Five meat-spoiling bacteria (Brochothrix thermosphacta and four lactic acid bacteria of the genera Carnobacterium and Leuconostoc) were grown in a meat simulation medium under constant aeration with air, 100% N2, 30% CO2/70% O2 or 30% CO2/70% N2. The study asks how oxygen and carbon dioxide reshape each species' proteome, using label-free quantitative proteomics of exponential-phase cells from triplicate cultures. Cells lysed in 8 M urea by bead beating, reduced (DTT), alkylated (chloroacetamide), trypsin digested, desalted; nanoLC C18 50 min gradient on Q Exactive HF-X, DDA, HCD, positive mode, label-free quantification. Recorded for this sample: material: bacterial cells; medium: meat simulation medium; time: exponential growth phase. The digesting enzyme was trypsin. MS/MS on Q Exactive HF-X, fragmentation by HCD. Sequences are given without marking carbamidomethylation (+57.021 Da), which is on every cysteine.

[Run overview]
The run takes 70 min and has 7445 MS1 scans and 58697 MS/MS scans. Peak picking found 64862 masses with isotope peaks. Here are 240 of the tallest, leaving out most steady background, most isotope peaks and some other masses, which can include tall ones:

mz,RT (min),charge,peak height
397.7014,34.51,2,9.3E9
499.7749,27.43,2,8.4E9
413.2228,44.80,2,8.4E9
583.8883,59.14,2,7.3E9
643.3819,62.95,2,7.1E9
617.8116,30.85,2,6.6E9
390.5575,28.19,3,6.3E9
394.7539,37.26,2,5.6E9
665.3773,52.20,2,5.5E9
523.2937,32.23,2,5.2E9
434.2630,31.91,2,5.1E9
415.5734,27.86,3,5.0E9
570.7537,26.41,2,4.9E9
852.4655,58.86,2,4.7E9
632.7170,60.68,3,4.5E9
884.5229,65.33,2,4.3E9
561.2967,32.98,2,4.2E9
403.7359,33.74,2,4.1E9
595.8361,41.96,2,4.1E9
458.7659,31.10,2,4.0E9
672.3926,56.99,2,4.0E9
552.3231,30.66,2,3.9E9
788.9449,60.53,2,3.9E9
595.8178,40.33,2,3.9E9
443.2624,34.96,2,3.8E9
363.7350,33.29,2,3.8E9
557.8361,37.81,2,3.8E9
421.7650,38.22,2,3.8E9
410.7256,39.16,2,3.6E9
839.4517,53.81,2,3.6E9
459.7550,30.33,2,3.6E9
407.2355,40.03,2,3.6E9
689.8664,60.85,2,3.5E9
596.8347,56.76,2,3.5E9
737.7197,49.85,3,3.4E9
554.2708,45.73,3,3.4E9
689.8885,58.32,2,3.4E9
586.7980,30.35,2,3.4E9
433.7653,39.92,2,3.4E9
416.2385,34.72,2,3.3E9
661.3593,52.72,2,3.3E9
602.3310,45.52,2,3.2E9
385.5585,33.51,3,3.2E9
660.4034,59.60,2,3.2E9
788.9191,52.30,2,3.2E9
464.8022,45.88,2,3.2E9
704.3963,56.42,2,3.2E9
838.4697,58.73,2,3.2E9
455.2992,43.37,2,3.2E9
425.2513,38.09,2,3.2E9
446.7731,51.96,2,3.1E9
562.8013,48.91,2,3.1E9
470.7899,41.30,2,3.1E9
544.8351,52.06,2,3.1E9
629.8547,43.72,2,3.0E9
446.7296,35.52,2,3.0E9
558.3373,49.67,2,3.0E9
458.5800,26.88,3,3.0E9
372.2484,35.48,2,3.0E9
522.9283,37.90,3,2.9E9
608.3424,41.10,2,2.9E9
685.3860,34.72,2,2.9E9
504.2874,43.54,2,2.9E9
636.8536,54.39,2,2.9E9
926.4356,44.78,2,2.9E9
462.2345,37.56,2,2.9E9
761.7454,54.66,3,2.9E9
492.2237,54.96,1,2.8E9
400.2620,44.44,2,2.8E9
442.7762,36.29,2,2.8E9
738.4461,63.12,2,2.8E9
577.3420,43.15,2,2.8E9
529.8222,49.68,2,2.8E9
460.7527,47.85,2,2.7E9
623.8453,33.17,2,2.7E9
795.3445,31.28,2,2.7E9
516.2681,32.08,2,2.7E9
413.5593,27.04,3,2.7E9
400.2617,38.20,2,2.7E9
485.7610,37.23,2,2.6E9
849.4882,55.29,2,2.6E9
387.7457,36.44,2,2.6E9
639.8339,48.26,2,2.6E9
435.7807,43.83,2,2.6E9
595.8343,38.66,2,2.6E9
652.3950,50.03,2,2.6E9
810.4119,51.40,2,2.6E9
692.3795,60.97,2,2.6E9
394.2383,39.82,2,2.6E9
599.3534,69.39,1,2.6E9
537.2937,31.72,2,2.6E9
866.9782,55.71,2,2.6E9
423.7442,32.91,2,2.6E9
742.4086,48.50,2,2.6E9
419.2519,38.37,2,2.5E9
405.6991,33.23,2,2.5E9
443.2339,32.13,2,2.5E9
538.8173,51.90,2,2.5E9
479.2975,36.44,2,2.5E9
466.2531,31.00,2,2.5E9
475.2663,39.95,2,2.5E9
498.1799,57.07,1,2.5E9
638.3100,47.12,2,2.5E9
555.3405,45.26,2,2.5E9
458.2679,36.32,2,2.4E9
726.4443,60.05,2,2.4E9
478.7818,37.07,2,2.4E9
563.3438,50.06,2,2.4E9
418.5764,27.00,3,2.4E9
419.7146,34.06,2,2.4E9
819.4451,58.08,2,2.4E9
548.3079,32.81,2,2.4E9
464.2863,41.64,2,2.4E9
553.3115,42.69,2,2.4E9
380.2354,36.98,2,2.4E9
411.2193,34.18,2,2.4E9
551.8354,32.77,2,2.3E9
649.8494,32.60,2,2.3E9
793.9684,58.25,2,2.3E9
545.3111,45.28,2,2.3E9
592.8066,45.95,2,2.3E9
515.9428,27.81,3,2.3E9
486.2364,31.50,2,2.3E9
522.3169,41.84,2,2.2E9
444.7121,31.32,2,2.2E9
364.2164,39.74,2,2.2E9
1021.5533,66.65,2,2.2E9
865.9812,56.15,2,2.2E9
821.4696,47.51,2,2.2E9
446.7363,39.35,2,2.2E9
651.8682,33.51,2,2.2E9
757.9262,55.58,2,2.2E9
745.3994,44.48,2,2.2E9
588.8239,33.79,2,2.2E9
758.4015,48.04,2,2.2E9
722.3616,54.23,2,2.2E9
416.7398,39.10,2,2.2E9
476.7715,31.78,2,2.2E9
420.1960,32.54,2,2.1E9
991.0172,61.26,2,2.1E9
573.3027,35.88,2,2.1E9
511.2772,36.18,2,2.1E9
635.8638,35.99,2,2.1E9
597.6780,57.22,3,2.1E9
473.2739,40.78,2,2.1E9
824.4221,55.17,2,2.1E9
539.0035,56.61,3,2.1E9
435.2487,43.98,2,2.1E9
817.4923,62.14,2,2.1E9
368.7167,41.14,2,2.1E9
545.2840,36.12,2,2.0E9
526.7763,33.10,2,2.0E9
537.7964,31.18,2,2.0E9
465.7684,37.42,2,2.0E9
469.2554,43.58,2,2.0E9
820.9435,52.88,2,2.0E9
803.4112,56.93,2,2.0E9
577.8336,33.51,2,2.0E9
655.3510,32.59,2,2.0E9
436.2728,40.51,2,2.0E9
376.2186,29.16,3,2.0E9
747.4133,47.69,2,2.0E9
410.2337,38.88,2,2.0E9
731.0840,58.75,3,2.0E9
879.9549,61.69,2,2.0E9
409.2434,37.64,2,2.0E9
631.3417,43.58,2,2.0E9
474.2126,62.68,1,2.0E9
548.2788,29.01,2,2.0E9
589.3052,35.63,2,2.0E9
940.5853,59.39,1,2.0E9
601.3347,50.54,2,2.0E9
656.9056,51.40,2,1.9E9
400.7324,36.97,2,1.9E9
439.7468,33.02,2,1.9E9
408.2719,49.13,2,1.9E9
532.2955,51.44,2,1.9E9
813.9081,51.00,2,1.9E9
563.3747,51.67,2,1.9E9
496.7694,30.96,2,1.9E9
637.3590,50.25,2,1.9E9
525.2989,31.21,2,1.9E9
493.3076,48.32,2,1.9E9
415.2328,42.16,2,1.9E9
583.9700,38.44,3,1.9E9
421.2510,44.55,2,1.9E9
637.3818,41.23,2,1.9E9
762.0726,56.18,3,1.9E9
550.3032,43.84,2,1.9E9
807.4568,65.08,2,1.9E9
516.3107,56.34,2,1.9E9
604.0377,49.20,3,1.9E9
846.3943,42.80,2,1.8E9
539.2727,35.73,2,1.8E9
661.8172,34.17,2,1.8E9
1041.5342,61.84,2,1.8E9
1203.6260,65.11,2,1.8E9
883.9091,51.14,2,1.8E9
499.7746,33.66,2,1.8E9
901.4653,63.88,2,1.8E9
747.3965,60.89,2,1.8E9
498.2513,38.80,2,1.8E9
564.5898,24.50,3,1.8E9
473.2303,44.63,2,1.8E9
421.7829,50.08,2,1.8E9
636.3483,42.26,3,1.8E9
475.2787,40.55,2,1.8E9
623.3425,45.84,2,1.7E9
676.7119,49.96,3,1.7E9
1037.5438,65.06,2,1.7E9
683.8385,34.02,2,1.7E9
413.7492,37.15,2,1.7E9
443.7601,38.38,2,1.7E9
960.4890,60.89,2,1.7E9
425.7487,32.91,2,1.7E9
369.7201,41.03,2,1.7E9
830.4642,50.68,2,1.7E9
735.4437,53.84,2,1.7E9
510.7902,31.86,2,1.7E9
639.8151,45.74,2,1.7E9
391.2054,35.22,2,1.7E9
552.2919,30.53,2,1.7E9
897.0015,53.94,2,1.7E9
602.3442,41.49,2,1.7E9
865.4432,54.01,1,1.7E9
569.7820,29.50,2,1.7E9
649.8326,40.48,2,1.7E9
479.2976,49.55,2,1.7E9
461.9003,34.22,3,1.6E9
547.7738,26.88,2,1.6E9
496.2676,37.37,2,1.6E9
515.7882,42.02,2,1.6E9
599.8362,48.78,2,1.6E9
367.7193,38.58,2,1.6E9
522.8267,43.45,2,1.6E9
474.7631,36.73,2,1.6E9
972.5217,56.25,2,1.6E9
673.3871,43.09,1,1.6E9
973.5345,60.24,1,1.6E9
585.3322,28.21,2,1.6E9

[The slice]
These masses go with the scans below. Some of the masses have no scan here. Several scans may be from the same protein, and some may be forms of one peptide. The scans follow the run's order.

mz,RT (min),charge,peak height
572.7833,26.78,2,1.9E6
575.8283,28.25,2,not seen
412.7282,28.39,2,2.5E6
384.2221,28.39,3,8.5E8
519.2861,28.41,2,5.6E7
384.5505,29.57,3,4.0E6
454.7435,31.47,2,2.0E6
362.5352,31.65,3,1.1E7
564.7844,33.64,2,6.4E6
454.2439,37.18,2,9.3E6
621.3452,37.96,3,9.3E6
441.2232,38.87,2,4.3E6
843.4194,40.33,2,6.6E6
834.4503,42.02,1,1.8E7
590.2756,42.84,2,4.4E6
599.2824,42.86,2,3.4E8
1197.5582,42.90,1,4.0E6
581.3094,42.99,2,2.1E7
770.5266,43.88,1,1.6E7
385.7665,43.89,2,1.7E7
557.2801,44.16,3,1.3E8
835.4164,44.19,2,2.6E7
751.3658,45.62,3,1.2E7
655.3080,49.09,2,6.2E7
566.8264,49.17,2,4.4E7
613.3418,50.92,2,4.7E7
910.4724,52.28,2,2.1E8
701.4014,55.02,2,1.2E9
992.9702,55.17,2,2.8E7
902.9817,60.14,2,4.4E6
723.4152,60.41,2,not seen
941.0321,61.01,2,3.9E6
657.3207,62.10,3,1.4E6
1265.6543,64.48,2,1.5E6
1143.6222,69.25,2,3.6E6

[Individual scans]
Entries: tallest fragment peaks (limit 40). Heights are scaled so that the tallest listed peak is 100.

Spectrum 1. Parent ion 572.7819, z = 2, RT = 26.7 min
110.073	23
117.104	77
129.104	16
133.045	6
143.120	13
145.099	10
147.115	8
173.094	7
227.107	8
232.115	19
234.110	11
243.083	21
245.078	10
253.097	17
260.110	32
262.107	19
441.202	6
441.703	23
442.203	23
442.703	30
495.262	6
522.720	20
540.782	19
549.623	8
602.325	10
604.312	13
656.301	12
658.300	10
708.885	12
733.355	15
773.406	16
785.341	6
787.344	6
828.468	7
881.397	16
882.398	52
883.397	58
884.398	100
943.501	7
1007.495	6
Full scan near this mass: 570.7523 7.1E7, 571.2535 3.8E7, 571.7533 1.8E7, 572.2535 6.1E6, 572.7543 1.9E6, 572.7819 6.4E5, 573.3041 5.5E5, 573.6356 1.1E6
Top hit: HDLM(+15.99)SQEIR, 90%
Matched peaks: 110.07 is imm H, 253.10 is b2, 1007.50 is y8

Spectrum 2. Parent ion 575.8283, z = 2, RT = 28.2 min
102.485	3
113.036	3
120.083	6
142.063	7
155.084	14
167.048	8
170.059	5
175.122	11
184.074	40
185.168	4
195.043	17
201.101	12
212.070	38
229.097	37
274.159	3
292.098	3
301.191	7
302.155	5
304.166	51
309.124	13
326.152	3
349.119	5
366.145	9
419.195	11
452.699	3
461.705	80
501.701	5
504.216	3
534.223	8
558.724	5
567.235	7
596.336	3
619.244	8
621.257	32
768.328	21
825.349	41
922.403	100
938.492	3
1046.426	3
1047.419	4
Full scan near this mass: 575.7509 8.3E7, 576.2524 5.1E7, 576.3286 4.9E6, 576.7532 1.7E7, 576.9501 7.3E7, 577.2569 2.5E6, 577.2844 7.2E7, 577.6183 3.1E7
Top hit: IVNEVAHVNR, 90%
Matched peaks: 175.12 is y1, 185.17 is a2, 596.34 is y5, 938.49 is y8

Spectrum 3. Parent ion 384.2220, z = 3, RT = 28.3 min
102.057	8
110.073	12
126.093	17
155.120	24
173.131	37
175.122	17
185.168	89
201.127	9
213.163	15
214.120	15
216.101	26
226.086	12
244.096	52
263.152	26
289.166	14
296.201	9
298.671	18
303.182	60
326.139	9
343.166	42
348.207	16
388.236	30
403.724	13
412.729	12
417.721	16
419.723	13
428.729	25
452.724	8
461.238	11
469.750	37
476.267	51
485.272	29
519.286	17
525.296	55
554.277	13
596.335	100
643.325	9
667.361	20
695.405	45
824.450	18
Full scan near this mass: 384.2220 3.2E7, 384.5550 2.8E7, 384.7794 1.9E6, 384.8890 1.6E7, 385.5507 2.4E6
Top hit: IVNEVAHVNR, 99%
Matched peaks: 102.06 is imm E, 110.07 is imm H, 175.12 is y1, 185.17 is a2, 213.16 is b2, 214.12 is VN internal, 216.10 is NE-CO internal, 226.09 is NE-H2O internal, 244.10 is NE internal, 263.15 is y4^2, 289.17 is y2, 298.67 is y5^2, 343.17 is VNE internal, 348.21 is y6^2, 388.24 is y3, 403.72 is y7-H2O^2, 412.73 is y7^2, 461.24 is y8-NH3^2, 469.75 is y8^2, 519.29 is y9^2, 525.30 is y4, 596.34 is y5, 695.41 is y6, 824.45 is y7

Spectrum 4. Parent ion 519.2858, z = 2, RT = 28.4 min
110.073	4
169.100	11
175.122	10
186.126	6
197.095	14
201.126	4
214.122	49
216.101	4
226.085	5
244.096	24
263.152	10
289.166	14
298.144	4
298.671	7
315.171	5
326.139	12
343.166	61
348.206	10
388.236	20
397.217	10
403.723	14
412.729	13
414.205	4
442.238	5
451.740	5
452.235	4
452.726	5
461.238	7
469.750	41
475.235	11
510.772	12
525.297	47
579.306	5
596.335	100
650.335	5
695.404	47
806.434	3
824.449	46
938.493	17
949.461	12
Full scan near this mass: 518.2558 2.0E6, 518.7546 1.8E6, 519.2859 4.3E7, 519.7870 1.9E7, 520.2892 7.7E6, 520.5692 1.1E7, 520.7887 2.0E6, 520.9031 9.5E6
Compared with scan 2, the neutral mass is about 113.09 Da lighter. Recurring here: that scan's y1, y5 and y8.
Top hit: VNEVAHVNR, 99%
Matched peaks: 110.07 is imm H, 175.12 is y1, 186.13 is a2, 197.10 is b2-NH3, 214.12 is b2, 216.10 is NE-CO internal, 226.09 is NE-H2O internal, 244.10 is NE internal, 263.15 is y4^2, 289.17 is y2, 298.67 is y5^2, 315.17 is a3, 326.14 is b3-NH3, 343.17 is b3, 348.21 is y6^2, 388.24 is y3, 403.72 is y7-H2O^2, 412.73 is y7^2, 414.21 is NEVA internal, 442.24 is b4, 461.24 is y8-NH3^2, 469.75 is y8^2, 510.77 is parent-NH3^2, 525.30 is y4, 579.31 is y5-NH3, 596.34 is y5, 650.34 is b6, 695.40 is y6, 806.43 is y7-H2O, 824.45 is y7, 938.49 is y8

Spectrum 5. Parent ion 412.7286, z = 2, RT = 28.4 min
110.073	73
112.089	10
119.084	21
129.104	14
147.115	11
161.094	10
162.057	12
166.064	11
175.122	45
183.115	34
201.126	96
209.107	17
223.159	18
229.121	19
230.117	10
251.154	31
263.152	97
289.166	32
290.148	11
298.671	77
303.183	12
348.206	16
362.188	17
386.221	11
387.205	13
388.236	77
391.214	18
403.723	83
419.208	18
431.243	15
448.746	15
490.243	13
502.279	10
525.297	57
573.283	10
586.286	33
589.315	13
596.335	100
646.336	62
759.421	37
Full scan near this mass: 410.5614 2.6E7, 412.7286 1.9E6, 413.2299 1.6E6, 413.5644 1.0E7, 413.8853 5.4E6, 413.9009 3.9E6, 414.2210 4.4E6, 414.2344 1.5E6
Compared with scan 4, the neutral mass is about 213.11 Da lighter. The two peak together, so the shorter may have broken off the longer in the ion source. The peaks in common include scan 4's y1, y2, y3, y4, y4^2, y5, y5^2 and y6^2. Moved by the same mass: that scan's b4 to 229.12 (b2 here).
Top hit: EVAHVNR, 99%
Matched peaks: 110.07 is imm H, 112.09 is imm R-NH3, 175.12 is y1, 201.13 is a2, 209.11 is AH internal, 229.12 is b2, 263.15 is y4^2, 289.17 is y2, 298.67 is y5^2, 348.21 is y6^2, 388.24 is y3, 403.72 is parent-H2O^2, 419.21 is b4-H2O, 525.30 is y4, 596.34 is y5

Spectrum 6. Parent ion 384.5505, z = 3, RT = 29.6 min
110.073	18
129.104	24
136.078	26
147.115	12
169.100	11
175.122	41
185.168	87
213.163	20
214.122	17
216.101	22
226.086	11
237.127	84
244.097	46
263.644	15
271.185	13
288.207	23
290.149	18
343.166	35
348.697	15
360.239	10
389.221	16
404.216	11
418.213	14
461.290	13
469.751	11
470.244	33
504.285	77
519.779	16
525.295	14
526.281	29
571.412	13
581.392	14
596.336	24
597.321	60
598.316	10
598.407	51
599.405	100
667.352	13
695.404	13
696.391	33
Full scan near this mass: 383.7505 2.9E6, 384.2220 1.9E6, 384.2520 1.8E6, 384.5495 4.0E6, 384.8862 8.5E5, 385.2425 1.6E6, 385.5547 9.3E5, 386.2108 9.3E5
Against scan 3, this peptide measures about 0.99 Da heavier. Recurring here: that scan's b2 and y1. Shifted by that mass, divided by the ion's charge: scan 3's y2 to 290.15, y3 to 389.22, y4 to 526.28, y4^2 to 263.64, y5 to 597.32.
Top hit: IVNEVAHVN(+0.98)R, 99%
Matched peaks: 110.07 is imm H, 175.12 is y1, 185.17 is a2, 213.16 is b2, 263.64 is y4^2, 290.15 is y2, 343.17 is VNE internal, 348.70 is y6^2, 389.22 is y3, 404.22 is y7-H2O^2, 470.24 is y8^2, 519.78 is y9^2, 526.28 is y4, 597.32 is y5, 696.39 is y6

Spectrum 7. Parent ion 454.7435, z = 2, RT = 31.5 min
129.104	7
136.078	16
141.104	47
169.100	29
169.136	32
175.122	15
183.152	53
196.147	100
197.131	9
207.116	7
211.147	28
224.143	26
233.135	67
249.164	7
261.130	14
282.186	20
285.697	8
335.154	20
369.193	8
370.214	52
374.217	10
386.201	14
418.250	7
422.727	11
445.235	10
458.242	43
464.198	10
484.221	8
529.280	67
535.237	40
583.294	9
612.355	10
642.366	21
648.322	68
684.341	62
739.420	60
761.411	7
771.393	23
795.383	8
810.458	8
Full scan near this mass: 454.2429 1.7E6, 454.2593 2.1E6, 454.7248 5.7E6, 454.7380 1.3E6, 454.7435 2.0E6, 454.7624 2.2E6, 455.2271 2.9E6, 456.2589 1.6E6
Top hit: AVPGYWSK with an M+1 precursor, 45%; else none of these, 55%
Matched peaks: 136.08 is imm Y, 445.24 is parent-H2O^2, 583.29 is y4

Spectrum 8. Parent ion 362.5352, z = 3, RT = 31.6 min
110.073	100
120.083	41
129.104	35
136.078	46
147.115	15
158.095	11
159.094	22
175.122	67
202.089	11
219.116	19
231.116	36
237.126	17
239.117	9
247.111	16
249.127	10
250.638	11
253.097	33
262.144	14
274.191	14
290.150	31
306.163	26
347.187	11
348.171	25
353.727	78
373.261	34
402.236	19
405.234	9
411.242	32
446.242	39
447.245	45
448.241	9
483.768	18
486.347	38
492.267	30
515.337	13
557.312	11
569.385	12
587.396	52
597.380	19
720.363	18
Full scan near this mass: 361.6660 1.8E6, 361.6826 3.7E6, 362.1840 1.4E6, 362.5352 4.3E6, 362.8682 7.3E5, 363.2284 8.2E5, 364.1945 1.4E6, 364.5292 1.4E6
Top hit: TYDHT(-18.01)IVVR, 55%; else TYD(-18.01)HTIVVR, 15%; else none of these, 30%
Localization is not certain.
Matched peaks under the best match: 110.07 is imm H, 136.08 is imm Y, 158.10 is y1-NH3, 175.12 is y1, 237.13 is a2, 247.11 is b2-H2O, 253.10 is DH internal, 274.19 is y2, 353.73 is y6^2, 373.26 is y3, 402.24 is y7-H2O^2, 411.24 is y7^2, 483.77 is y8-H2O^2, 486.35 is y4, 569.39 is y5

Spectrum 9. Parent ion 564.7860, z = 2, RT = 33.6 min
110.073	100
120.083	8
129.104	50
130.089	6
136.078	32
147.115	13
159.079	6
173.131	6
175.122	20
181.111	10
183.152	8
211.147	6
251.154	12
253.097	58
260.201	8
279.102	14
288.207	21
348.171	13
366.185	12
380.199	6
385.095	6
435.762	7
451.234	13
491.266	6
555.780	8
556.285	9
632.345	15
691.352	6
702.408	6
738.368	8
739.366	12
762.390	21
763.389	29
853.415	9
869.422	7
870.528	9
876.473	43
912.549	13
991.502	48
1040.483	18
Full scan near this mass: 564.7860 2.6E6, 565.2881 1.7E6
Top hit: HDLMSQEIR, 99%
Matched peaks: 110.07 is imm H, 175.12 is y1, 253.10 is b2, 288.21 is y2, 348.17 is b3-H2O, 366.19 is b3, 555.78 is parent-H2O^2, 556.29 is parent-H2O^2 isotope, 632.35 is y5, 763.39 is y6, 876.47 is y7, 991.50 is y8

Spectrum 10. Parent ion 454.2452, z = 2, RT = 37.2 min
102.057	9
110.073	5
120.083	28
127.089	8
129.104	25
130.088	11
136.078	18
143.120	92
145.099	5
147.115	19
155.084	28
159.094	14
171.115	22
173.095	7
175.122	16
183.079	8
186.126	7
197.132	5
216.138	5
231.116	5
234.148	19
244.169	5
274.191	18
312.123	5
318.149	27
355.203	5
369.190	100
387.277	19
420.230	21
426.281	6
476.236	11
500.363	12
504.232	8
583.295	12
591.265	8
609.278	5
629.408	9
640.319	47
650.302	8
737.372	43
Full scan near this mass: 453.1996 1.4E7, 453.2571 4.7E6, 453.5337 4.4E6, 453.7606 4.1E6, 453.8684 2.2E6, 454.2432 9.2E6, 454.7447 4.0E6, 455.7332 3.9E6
Top hit: AVPGYWSK, 98%
Matched peaks: 127.09 is PG-CO internal, 129.10 is y1-H2O, 130.09 is y1-NH3, 136.08 is imm Y, 143.12 is a2, 147.12 is y1, 155.08 is PG internal, 159.09 is imm W, 171.12 is b2, 197.13 is VP internal, 216.14 is y2-H2O, 234.15 is y2, 318.15 is PGY internal, 369.19 is y6^2, 420.23 is y3, 504.23 is PGYW internal, 583.30 is y4, 591.27 is PGYWS internal, 640.32 is y5, 737.37 is y6

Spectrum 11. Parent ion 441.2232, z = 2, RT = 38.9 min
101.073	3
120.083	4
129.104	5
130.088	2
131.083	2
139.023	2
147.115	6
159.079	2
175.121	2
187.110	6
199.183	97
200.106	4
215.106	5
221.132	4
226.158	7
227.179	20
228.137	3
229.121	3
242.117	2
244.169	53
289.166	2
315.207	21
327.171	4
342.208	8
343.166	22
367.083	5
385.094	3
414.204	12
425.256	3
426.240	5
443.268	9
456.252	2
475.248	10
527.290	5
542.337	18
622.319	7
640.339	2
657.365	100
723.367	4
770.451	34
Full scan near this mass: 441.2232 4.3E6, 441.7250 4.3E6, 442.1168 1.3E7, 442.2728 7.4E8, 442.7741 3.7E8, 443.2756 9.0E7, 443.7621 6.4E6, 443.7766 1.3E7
Top hit: ASTFWNR, 90%
Matched peaks: 120.08 is imm F, 131.08 is a2, 159.08 is b2, 175.12 is y1, 242.12 is b3-H2O, 289.17 is y2, 475.25 is y3, 622.32 is y4, 723.37 is y5

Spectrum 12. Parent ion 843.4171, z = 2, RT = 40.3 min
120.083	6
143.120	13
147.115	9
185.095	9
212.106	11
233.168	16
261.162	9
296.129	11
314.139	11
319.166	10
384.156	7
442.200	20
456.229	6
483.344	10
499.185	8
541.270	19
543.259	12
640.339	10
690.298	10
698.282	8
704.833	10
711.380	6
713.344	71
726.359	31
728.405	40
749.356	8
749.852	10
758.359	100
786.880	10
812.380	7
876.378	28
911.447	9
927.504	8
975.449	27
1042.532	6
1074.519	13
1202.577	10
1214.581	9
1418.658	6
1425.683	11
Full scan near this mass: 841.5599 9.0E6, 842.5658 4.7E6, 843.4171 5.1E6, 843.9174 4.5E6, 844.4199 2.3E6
Top hit: GLPSEQVVWM(+15.99)SHGDK, 99%
Matched peaks: 143.12 is a2, 147.12 is y1, 185.10 is PS internal, 296.13 is PSE-H2O internal, 314.14 is PSE internal, 319.17 is y3, 442.20 is PSEQ internal, 456.23 is y4, 541.27 is PSEQV internal, 543.26 is y5, 640.34 is PSEQVV internal, 690.30 is y6, 711.38 is b7, 726.36 is y13-CH4SO^2, 749.36 is y13-H2O^2, 749.85 is y13-NH3^2, 758.36 is y13^2, 812.38 is y7-CH4SO, 876.38 is y7, 911.45 is y8-CH4SO, 975.45 is y8, 1074.52 is y9, 1202.58 is y10, 1418.66 is y12
Further peaks fit a co-eluting peptide: IFPNGDDAQPNEAGLK, 2+, precursor 843.43. Ions: 261.16 is b2, 728.41 is y7, 927.50 is y9, 1042.53 is y10, 1214.58 is y12, 1425.68 is y14

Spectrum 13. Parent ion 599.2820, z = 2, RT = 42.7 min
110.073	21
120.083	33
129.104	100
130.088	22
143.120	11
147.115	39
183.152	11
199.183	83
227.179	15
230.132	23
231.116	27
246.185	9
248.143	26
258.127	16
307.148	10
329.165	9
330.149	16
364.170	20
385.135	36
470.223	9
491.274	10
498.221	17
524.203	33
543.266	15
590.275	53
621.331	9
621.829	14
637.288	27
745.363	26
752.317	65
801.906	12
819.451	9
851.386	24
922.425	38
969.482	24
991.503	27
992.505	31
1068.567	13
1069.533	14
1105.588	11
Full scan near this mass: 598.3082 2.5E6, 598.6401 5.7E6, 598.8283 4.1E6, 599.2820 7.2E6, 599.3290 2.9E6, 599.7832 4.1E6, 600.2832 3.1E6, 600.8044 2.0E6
Top hit: QFAVDICGCK, 99%
Matched peaks: 120.08 is imm F, 129.10 is y1-H2O, 130.09 is y1-NH3, 147.12 is y1, 248.14 is a2, 258.13 is b2-H2O, 307.15 is y2, 329.17 is b3-H2O, 330.15 is b3-NH3, 364.17 is y3, 524.20 is y4, 543.27 is b5-H2O, 590.28 is parent-H2O^2, 637.29 is y5, 752.32 is y6, 851.39 is y7, 922.43 is y8

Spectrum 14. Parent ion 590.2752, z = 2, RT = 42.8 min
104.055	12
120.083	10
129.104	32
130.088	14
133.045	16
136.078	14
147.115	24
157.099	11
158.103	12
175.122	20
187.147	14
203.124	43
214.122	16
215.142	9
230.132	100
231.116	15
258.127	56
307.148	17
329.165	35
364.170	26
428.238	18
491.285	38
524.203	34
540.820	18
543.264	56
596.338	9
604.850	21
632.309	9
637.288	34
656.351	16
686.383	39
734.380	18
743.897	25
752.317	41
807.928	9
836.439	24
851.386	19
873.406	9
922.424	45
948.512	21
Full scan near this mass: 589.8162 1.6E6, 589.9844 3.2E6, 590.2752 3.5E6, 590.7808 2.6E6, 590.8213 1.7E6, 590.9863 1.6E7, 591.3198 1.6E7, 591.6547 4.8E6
Top hit: none found

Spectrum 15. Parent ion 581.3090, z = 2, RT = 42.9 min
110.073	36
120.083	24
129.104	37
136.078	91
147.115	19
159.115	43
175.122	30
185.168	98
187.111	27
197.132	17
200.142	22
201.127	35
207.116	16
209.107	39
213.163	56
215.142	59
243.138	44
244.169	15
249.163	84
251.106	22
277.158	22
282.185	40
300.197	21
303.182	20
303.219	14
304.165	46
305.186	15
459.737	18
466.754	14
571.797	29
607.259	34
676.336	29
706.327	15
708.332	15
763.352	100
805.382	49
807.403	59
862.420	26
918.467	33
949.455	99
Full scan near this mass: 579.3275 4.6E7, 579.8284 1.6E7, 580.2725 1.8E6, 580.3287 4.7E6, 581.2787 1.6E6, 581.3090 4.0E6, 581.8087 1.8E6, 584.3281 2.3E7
Top hit: VLSVGVMGDER, 99%
Matched peaks: 175.12 is y1, 185.17 is a2, 213.16 is b2, 282.19 is b3-H2O, 300.20 is b3, 304.17 is y2, 607.26 is y5, 706.33 is y6, 763.35 is y7, 862.42 is y8, 949.46 is y9

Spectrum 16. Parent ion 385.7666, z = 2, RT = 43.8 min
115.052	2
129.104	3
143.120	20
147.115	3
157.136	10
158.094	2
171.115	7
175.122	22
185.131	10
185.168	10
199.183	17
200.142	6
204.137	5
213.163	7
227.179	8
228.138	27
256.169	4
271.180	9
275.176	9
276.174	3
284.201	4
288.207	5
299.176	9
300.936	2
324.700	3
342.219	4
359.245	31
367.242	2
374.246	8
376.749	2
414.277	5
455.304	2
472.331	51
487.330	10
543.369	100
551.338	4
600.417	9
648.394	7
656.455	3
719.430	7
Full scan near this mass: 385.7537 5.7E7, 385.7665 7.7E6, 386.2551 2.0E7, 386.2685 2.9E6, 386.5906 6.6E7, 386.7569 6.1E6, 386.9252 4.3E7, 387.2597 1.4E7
Top hit: GLILVAGK, 95%
Matched peaks: 129.10 is y1-H2O, 143.12 is a2, 147.12 is y1, 171.12 is b2, 204.14 is y2, 275.18 is y3, 284.20 is b3, 374.25 is y4, 487.33 is y5, 600.42 is y6

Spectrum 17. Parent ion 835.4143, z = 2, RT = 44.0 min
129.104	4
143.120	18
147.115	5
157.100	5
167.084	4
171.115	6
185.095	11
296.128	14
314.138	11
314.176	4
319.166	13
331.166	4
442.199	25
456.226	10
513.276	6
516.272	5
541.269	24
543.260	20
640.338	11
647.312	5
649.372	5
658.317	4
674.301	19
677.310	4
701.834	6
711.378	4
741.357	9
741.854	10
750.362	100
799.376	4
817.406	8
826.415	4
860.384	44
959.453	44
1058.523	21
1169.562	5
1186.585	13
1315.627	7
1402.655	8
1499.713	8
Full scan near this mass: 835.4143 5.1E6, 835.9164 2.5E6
Against scan 12, this peptide measures about 16.01 Da lighter. Shared peaks include scan 12's b7, y1, y3, y4 and y5. Moved by the same mass: that scan's y6 to 674.30, y7 to 860.38, y8 to 959.45, y9 to 1058.52, y10 to 1186.59.
Top hit: GLPSEQVVWMSHGDK, 99%
Matched peaks: 129.10 is y1-H2O, 143.12 is a2, 147.12 is y1, 157.10 is PS-CO internal, 167.08 is PS-H2O internal, 171.12 is b2, 185.10 is PS internal, 296.13 is PSE-H2O internal, 314.14 is PSE internal, 319.17 is y3, 442.20 is PSEQ internal, 456.23 is y4, 516.27 is VVWM internal, 541.27 is PSEQV internal, 543.26 is y5, 640.34 is PSEQVV internal, 658.32 is y11^2, 674.30 is y6, 701.83 is y12^2, 711.38 is b7, 741.36 is y13-H2O^2, 741.85 is y13-NH3^2, 750.36 is y13^2, 826.42 is parent-H2O^2, 860.38 is y7, 959.45 is y8, 1058.52 is y9, 1169.56 is y10-NH3, 1186.59 is y10, 1315.63 is y11, 1402.66 is y12, 1499.71 is y13

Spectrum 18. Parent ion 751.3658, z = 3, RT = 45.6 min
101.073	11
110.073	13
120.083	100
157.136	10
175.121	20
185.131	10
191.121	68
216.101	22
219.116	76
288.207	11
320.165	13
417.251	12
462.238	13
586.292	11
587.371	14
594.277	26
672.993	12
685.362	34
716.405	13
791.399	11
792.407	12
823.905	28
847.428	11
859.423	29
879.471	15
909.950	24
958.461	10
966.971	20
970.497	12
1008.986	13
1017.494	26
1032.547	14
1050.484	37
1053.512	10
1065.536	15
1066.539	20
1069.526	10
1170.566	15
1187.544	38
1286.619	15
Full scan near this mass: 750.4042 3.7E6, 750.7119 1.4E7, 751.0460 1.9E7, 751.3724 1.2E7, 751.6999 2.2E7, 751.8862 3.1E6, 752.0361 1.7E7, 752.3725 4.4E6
Top hit: FATNTAFNVVHGSDSLESAER, 99%
Matched peaks: 110.07 is imm H, 120.08 is imm F, 175.12 is y1, 191.12 is a2, 216.10 is TN internal, 219.12 is b2, 320.17 is b3, 462.24 is y4, 594.28 is y11^2, 791.40 is y7, 823.91 is y15^2, 859.42 is y16^2, 909.95 is y17^2, 958.46 is y18-NH3^2, 966.97 is y18^2, 1008.99 is y19-NH3^2, 1017.49 is y19^2, 1050.48 is y10, 1187.54 is y11, 1286.62 is y12

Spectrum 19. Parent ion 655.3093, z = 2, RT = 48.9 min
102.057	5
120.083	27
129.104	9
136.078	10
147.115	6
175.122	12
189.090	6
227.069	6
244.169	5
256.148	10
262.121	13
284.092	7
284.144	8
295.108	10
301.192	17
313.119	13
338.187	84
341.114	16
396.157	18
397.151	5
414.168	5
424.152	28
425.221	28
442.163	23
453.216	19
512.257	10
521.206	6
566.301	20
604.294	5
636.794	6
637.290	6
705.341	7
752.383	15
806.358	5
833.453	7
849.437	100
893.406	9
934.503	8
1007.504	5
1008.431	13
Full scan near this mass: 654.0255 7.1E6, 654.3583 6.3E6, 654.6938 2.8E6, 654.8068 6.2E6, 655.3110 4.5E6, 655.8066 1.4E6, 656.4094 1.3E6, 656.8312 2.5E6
Top hit: TSIDGMTGDWAR, 90%
Matched peaks: 175.12 is y1, 189.09 is b2, 604.29 is y5, 705.34 is y6, 893.41 is y8, 1008.43 is y9

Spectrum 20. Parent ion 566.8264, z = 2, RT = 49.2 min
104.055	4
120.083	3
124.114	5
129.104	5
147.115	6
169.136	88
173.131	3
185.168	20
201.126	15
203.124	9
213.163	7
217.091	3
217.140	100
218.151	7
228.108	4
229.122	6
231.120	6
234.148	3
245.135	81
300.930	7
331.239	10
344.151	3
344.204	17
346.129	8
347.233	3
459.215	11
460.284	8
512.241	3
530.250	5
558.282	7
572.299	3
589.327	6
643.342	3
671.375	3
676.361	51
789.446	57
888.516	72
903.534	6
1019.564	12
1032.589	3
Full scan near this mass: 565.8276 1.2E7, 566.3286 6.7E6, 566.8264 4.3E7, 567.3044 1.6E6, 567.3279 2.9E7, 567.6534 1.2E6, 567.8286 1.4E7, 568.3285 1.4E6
Top hit: LMVISEELAK, 99%
Matched peaks: 104.06 is imm M, 129.10 is y1-H2O, 147.12 is y1, 185.17 is VI-CO internal, 201.13 is y2-NH3, 203.12 is MV-CO internal, 213.16 is VI internal, 217.14 is a2, 218.15 is y2, 231.12 is MV internal, 245.14 is b2, 331.24 is y3, 344.20 is b3, 346.13 is SEE internal, 459.22 is ISEE internal, 460.28 is y4, 572.30 is y5-NH3, 589.33 is y5, 676.36 is y6, 789.45 is y7, 888.52 is y8, 1019.56 is y9

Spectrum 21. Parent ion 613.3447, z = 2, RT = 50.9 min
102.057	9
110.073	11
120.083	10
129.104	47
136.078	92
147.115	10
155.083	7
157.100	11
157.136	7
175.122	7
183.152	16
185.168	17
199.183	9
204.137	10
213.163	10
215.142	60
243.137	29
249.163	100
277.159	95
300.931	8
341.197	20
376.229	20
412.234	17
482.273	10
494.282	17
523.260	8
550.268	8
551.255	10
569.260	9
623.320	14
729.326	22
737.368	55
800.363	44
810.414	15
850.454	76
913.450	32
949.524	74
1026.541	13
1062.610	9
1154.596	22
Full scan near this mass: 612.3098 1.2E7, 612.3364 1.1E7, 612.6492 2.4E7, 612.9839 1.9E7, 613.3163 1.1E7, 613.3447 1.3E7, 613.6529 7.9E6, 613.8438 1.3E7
Top hit: YLVLNEATFR, 99%
Matched peaks: 102.06 is imm E, 120.08 is imm F, 136.08 is imm Y, 175.12 is y1, 185.17 is LV-CO internal, 213.16 is LV internal, 249.16 is a2, 277.16 is b2, 376.23 is b3, 494.28 is y4, 623.32 is y5, 737.37 is y6, 850.45 is y7, 949.52 is y8, 1062.61 is y9
Further peaks fit a co-eluting peptide: IEGDGPIGAIIADSDAHGK, 3+, precursor 612.65. Ions: 147.12 is y1, 204.14 is y2, 243.14 is b2, 341.20 is y3, 412.23 is y4, 729.33 is y7, 800.36 is y8, 810.41 is b9, 913.45 is y9, 1026.54 is y10, 1154.60 is y12

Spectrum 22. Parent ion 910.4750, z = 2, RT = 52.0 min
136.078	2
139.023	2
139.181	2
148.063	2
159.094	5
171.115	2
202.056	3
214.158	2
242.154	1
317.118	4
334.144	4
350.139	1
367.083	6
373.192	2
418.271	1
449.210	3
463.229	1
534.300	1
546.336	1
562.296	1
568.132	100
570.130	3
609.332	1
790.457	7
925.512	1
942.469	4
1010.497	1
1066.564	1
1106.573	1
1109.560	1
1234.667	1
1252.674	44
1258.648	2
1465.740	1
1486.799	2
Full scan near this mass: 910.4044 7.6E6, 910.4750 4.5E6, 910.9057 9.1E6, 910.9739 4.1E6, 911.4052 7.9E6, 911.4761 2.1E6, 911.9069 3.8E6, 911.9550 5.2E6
Top hit: VAYDITSKPPATIEWE, 90%
Matched peaks: 136.08 is imm Y, 148.06 is y1, 159.09 is imm W, 171.12 is b2, 334.14 is y2, 449.21 is b4, 534.30 is a5, 562.30 is b5, 942.47 is y8, 1258.65 is y11, 1486.80 is b14
Further peaks fit a co-eluting peptide: QIIGADIVDVQTGEAYK, 2+, precursor 910.49. Ions: 242.15 is b2, 925.51 is b9, 1010.50 is y9, 1109.56 is y10, 1465.74 is y14

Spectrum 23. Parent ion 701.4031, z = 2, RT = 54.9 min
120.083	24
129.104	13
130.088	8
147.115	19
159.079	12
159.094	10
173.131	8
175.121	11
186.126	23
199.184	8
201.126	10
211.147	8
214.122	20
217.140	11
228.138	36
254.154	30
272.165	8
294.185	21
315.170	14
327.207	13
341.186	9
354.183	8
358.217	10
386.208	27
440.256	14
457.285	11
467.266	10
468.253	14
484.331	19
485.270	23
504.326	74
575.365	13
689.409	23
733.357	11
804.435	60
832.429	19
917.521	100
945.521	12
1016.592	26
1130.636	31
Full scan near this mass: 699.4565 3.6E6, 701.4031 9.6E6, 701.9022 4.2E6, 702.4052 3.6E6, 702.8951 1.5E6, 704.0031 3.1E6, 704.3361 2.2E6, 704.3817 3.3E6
Top hit: ASINVIDNAPLFK, 99%
Matched peaks: 120.08 is imm F, 129.10 is y1-H2O, 130.09 is y1-NH3, 147.12 is y1, 159.08 is b2, 173.13 is SI-CO internal, 186.13 is NV-CO internal, 201.13 is SI internal, 211.15 is PL internal, 214.12 is NV internal, 228.14 is IN internal, 254.15 is b3-H2O, 272.17 is b3, 294.19 is y2, 315.17 is SIN internal, 327.21 is INV internal, 358.22 is PLF internal, 386.21 is b4, 467.27 is b5-H2O, 468.25 is b5-NH3, 504.33 is y4, 575.37 is y5, 689.41 is y6, 804.44 is y7, 917.52 is y8, 1016.59 is y9, 1130.64 is y10

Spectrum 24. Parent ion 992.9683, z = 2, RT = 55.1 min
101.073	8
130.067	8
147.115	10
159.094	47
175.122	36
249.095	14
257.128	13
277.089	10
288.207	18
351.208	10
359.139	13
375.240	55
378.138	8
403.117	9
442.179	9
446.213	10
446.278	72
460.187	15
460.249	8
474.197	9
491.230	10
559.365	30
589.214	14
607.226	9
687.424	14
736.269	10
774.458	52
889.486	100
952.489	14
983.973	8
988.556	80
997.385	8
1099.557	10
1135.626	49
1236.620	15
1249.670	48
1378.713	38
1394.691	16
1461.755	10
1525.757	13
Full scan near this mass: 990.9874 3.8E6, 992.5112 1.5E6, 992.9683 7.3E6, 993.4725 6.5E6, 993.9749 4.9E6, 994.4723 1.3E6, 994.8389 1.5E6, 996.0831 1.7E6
Top hit: GDWTM(+15.99)ENFVDSQIASIR, 99%
Matched peaks: 101.07 is imm Q, 159.09 is imm W, 175.12 is y1, 249.10 is TM(+15.99) internal, 277.09 is M(+15.99)E internal, 288.21 is y2, 359.14 is b3, 375.24 is y3, 378.14 is TM(+15.99)E internal, 442.18 is b4-H2O, 446.28 is y4, 460.19 is b4, 559.37 is y5, 589.21 is b5-H2O, 607.23 is b5, 687.42 is y6, 736.27 is b6, 774.46 is y7, 889.49 is y8, 983.97 is parent-H2O^2, 988.56 is y9, 997.39 is b8, 1135.63 is y10, 1249.67 is y11, 1378.71 is y12, 1461.76 is y13-CH4SO, 1525.76 is y13

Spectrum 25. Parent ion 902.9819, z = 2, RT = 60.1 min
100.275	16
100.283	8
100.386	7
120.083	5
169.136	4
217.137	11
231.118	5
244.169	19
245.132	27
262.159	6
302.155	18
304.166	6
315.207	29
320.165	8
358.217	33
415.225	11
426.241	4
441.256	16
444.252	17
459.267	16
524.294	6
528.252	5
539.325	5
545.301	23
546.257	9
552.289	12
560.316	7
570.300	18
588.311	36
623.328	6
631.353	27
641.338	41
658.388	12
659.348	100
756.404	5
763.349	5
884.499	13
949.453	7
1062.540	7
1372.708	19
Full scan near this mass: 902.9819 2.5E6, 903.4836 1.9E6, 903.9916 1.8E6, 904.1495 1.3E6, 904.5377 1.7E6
Relative to scan 15, the neutral mass is about 643.35 Da heavier. Recurring here: that scan's y2, y7 and y9.
Top hit: FTALPNVLSVGVMGDER, 90%
Matched peaks: 120.08 is imm F, 231.12 is b2-H2O, 302.16 is b3-H2O, 304.17 is y2, 320.17 is b3, 763.35 is y7, 949.45 is y9, 1062.54 is y10, 1372.71 is y13

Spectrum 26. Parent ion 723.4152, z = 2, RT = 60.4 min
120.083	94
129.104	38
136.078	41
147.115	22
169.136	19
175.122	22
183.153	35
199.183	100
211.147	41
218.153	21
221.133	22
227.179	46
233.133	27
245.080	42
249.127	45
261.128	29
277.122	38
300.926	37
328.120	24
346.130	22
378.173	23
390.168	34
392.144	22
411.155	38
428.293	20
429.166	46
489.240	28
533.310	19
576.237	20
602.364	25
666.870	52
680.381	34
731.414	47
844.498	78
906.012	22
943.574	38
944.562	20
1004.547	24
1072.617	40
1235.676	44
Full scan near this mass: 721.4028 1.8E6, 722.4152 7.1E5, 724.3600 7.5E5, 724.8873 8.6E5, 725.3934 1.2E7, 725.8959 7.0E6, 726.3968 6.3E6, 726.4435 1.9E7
Top hit: IPYEVLEVISQR, 99%
Matched peaks: 136.08 is imm Y, 175.12 is y1, 183.15 is a2, 211.15 is b2, 390.17 is PYE internal, 489.24 is PYEV internal, 602.36 is y5, 666.87 is y11^2, 731.41 is y6, 844.50 is y7, 943.57 is y8, 1072.62 is y9, 1235.68 is y10

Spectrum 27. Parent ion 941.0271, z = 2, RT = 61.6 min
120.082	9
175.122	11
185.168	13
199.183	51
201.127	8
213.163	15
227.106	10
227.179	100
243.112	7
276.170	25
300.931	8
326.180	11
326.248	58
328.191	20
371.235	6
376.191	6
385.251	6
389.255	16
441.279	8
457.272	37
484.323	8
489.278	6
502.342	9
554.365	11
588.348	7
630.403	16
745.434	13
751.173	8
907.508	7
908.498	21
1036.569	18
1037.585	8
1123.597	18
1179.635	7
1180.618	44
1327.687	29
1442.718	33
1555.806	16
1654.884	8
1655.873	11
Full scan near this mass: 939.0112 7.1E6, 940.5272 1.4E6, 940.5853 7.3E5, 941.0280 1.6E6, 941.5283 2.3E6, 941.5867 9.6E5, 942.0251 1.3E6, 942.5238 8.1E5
Top hit: IIVLDFGSQYN(+0.98)QLITR, 98%
Matched peaks: 120.08 is imm F, 175.12 is y1, 185.17 is IV-CO internal, 199.18 is a2, 213.16 is IV internal, 227.18 is b2, 276.17 is y2, 326.25 is b3, 328.19 is VLD internal, 376.19 is LDF internal, 389.26 is y3, 441.28 is IVLD internal, 502.34 is y4, 554.37 is b5, 630.40 is y5, 745.43 is y6, 908.50 is y7, 1036.57 is y8, 1123.60 is y9, 1180.62 is y10, 1327.69 is y11, 1442.72 is y12, 1555.81 is y13, 1654.88 is y14

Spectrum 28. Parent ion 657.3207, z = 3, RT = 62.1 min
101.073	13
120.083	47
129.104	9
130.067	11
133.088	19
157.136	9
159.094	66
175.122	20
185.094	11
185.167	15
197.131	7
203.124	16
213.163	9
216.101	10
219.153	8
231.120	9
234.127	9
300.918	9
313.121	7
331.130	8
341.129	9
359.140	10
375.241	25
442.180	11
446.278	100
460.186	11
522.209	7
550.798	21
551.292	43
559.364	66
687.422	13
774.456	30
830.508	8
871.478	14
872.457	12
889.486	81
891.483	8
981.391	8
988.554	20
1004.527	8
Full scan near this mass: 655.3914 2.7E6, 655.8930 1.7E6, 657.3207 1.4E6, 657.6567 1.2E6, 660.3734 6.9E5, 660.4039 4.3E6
Top hit: GDWTMENFVDSQIASIR with an M+1 precursor, 99%
Matched peaks: 101.07 is imm Q, 120.08 is imm F, 159.09 is imm W, 175.12 is y1, 216.10 is SQ internal, 313.12 is DSQ-H2O internal, 331.13 is DSQ internal, 341.13 is b3-H2O, 359.14 is b3, 375.24 is y3, 442.18 is b4-H2O, 446.28 is y4, 460.19 is b4, 522.21 is MENF internal, 559.36 is y5, 687.42 is y6, 774.46 is y7, 871.48 is y8-H2O, 872.46 is y8-NH3, 889.49 is y8, 981.39 is b8, 988.55 is y9

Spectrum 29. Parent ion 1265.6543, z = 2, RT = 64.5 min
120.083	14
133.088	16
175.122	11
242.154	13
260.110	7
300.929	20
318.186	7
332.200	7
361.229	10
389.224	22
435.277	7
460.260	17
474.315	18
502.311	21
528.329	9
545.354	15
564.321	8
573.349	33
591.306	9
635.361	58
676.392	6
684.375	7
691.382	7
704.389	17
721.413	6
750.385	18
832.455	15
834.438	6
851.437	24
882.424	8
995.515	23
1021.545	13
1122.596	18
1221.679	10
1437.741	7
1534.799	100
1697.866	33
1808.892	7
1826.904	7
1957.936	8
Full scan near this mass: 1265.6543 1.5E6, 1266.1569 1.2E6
Top hit: AGLFLAMQYPSEIAGITNAEFMR, 90%
Matched peaks: 120.08 is imm F, 175.12 is y1, 242.15 is b3, 318.19 is GLF internal, 332.20 is FLA internal, 361.23 is a4, 389.22 is b4, 474.32 is a5, 502.31 is b5, 545.35 is a6, 573.35 is b6, 676.39 is a7, 704.39 is b7, 832.46 is b8, 995.52 is b9, 1808.89 is y16-H2O, 1826.90 is y16, 1957.94 is y17

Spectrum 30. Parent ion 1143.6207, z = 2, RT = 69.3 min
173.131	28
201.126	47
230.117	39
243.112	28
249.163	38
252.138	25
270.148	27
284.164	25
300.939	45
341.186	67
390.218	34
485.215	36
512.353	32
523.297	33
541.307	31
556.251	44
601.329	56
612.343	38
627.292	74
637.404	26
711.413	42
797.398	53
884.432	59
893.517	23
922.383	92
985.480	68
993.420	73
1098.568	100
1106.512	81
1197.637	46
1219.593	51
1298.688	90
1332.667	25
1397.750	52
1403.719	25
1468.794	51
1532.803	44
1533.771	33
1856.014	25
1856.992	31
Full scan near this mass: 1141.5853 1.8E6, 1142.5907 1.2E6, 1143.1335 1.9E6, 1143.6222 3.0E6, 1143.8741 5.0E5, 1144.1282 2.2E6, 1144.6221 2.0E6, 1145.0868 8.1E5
Top hit: VTTQPILEALILAGACDEWGK with an M+1 precursor, 90%
Matched peaks: 173.13 is a2, 201.13 is b2, 284.16 is b3-H2O, 390.22 is y3, 637.40 is PILEAL internal, 922.38 is y8, 993.42 is y9, 1106.51 is y10, 1219.59 is y11, 1332.67 is y12, 1403.72 is y13

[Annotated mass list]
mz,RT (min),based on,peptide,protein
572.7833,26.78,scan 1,HDLM(+15.99)SQEIR,ppnKA
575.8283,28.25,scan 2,IVNEVAHVNR,guaA
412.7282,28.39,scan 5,EVAHVNR,guaA
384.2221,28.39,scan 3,IVNEVAHVNR,guaA
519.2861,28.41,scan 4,VNEVAHVNR,guaA
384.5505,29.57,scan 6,IVNEVAHVN(+0.98)R,guaA
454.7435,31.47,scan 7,AVPGYWSK with an M+1 precursor (only a guess),"Putative membrane protein containing permease domain (A0A2X0QIV9), if the peptide is right"
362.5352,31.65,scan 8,TYDHT(-18.01)IVVR (uncertain),"guaA, if the peptide is right"
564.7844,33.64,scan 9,HDLMSQEIR,ppnKA
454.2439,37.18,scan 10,AVPGYWSK,Putative membrane protein containing permease domain (A0A2X0QIV9)
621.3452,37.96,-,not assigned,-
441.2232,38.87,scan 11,ASTFWNR,ppnKA
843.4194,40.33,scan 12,GLPSEQVVWM(+15.99)SHGDK,guaA
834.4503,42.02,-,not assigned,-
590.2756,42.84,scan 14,not assigned,-
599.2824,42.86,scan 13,QFAVDICGCK,guaA
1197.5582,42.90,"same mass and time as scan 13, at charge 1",QFAVDICGCK,guaA
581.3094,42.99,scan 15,VLSVGVMGDER,guaA
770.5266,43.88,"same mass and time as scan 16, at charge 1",GLILVAGK,ndk
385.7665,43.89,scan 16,GLILVAGK,ndk
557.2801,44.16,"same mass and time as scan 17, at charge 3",GLPSEQVVWMSHGDK,guaA
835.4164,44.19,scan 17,GLPSEQVVWMSHGDK,guaA
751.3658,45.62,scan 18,FATNTAFNVVHGSDSLESAER,a variant or close relative of ndk
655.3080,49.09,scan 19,TSIDGMTGDWAR,guaA
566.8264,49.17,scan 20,LMVISEELAK,ndk
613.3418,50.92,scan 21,YLVLNEATFR,ppnKA
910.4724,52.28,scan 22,VAYDITSKPPATIEWE,guaA
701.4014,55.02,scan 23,ASINVIDNAPLFK,guaA
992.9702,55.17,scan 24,GDWTM(+15.99)ENFVDSQIASIR,guaA
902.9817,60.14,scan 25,FTALPNVLSVGVMGDER,guaA
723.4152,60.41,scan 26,IPYEVLEVISQR,guaA
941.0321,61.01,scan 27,IIVLDFGSQYN(+0.98)QLITR,guaA
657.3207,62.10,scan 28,GDWTMENFVDSQIASIR with an M+1 precursor,guaA
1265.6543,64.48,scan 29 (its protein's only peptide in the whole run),AGLFLAMQYPSEIAGITNAEFMR,sufC (rests on one peptide)
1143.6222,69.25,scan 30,VTTQPILEALILAGACDEWGK with an M+1 precursor,-

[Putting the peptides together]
- Scans 1, 9, 11 and 21: 3 peptides of NAD kinase (ppnKA, A0A1D2LYB7). These scans cover residues 9-17, 117-126 and 249-255 of its 262 residues.
- Scans 2, 3, 4, 5, 6, 12, 13, 15, 17, 19, 22, 23, 24, 25, 26, 27 and 28: 13 peptides of GMP synthase [glutamine-hydrolyzing] (guaA, A0A1D2LS55). These scans cover residues 7-22, 108-135, 185-211, 434-450 and 462-511 of its 511 residues. Scan 8 may belong here too.
- Scans 16, 18 and 20: 3 peptides of Nucleoside diphosphate kinase (ndk, A0A2X0RLA0) or of its close relatives.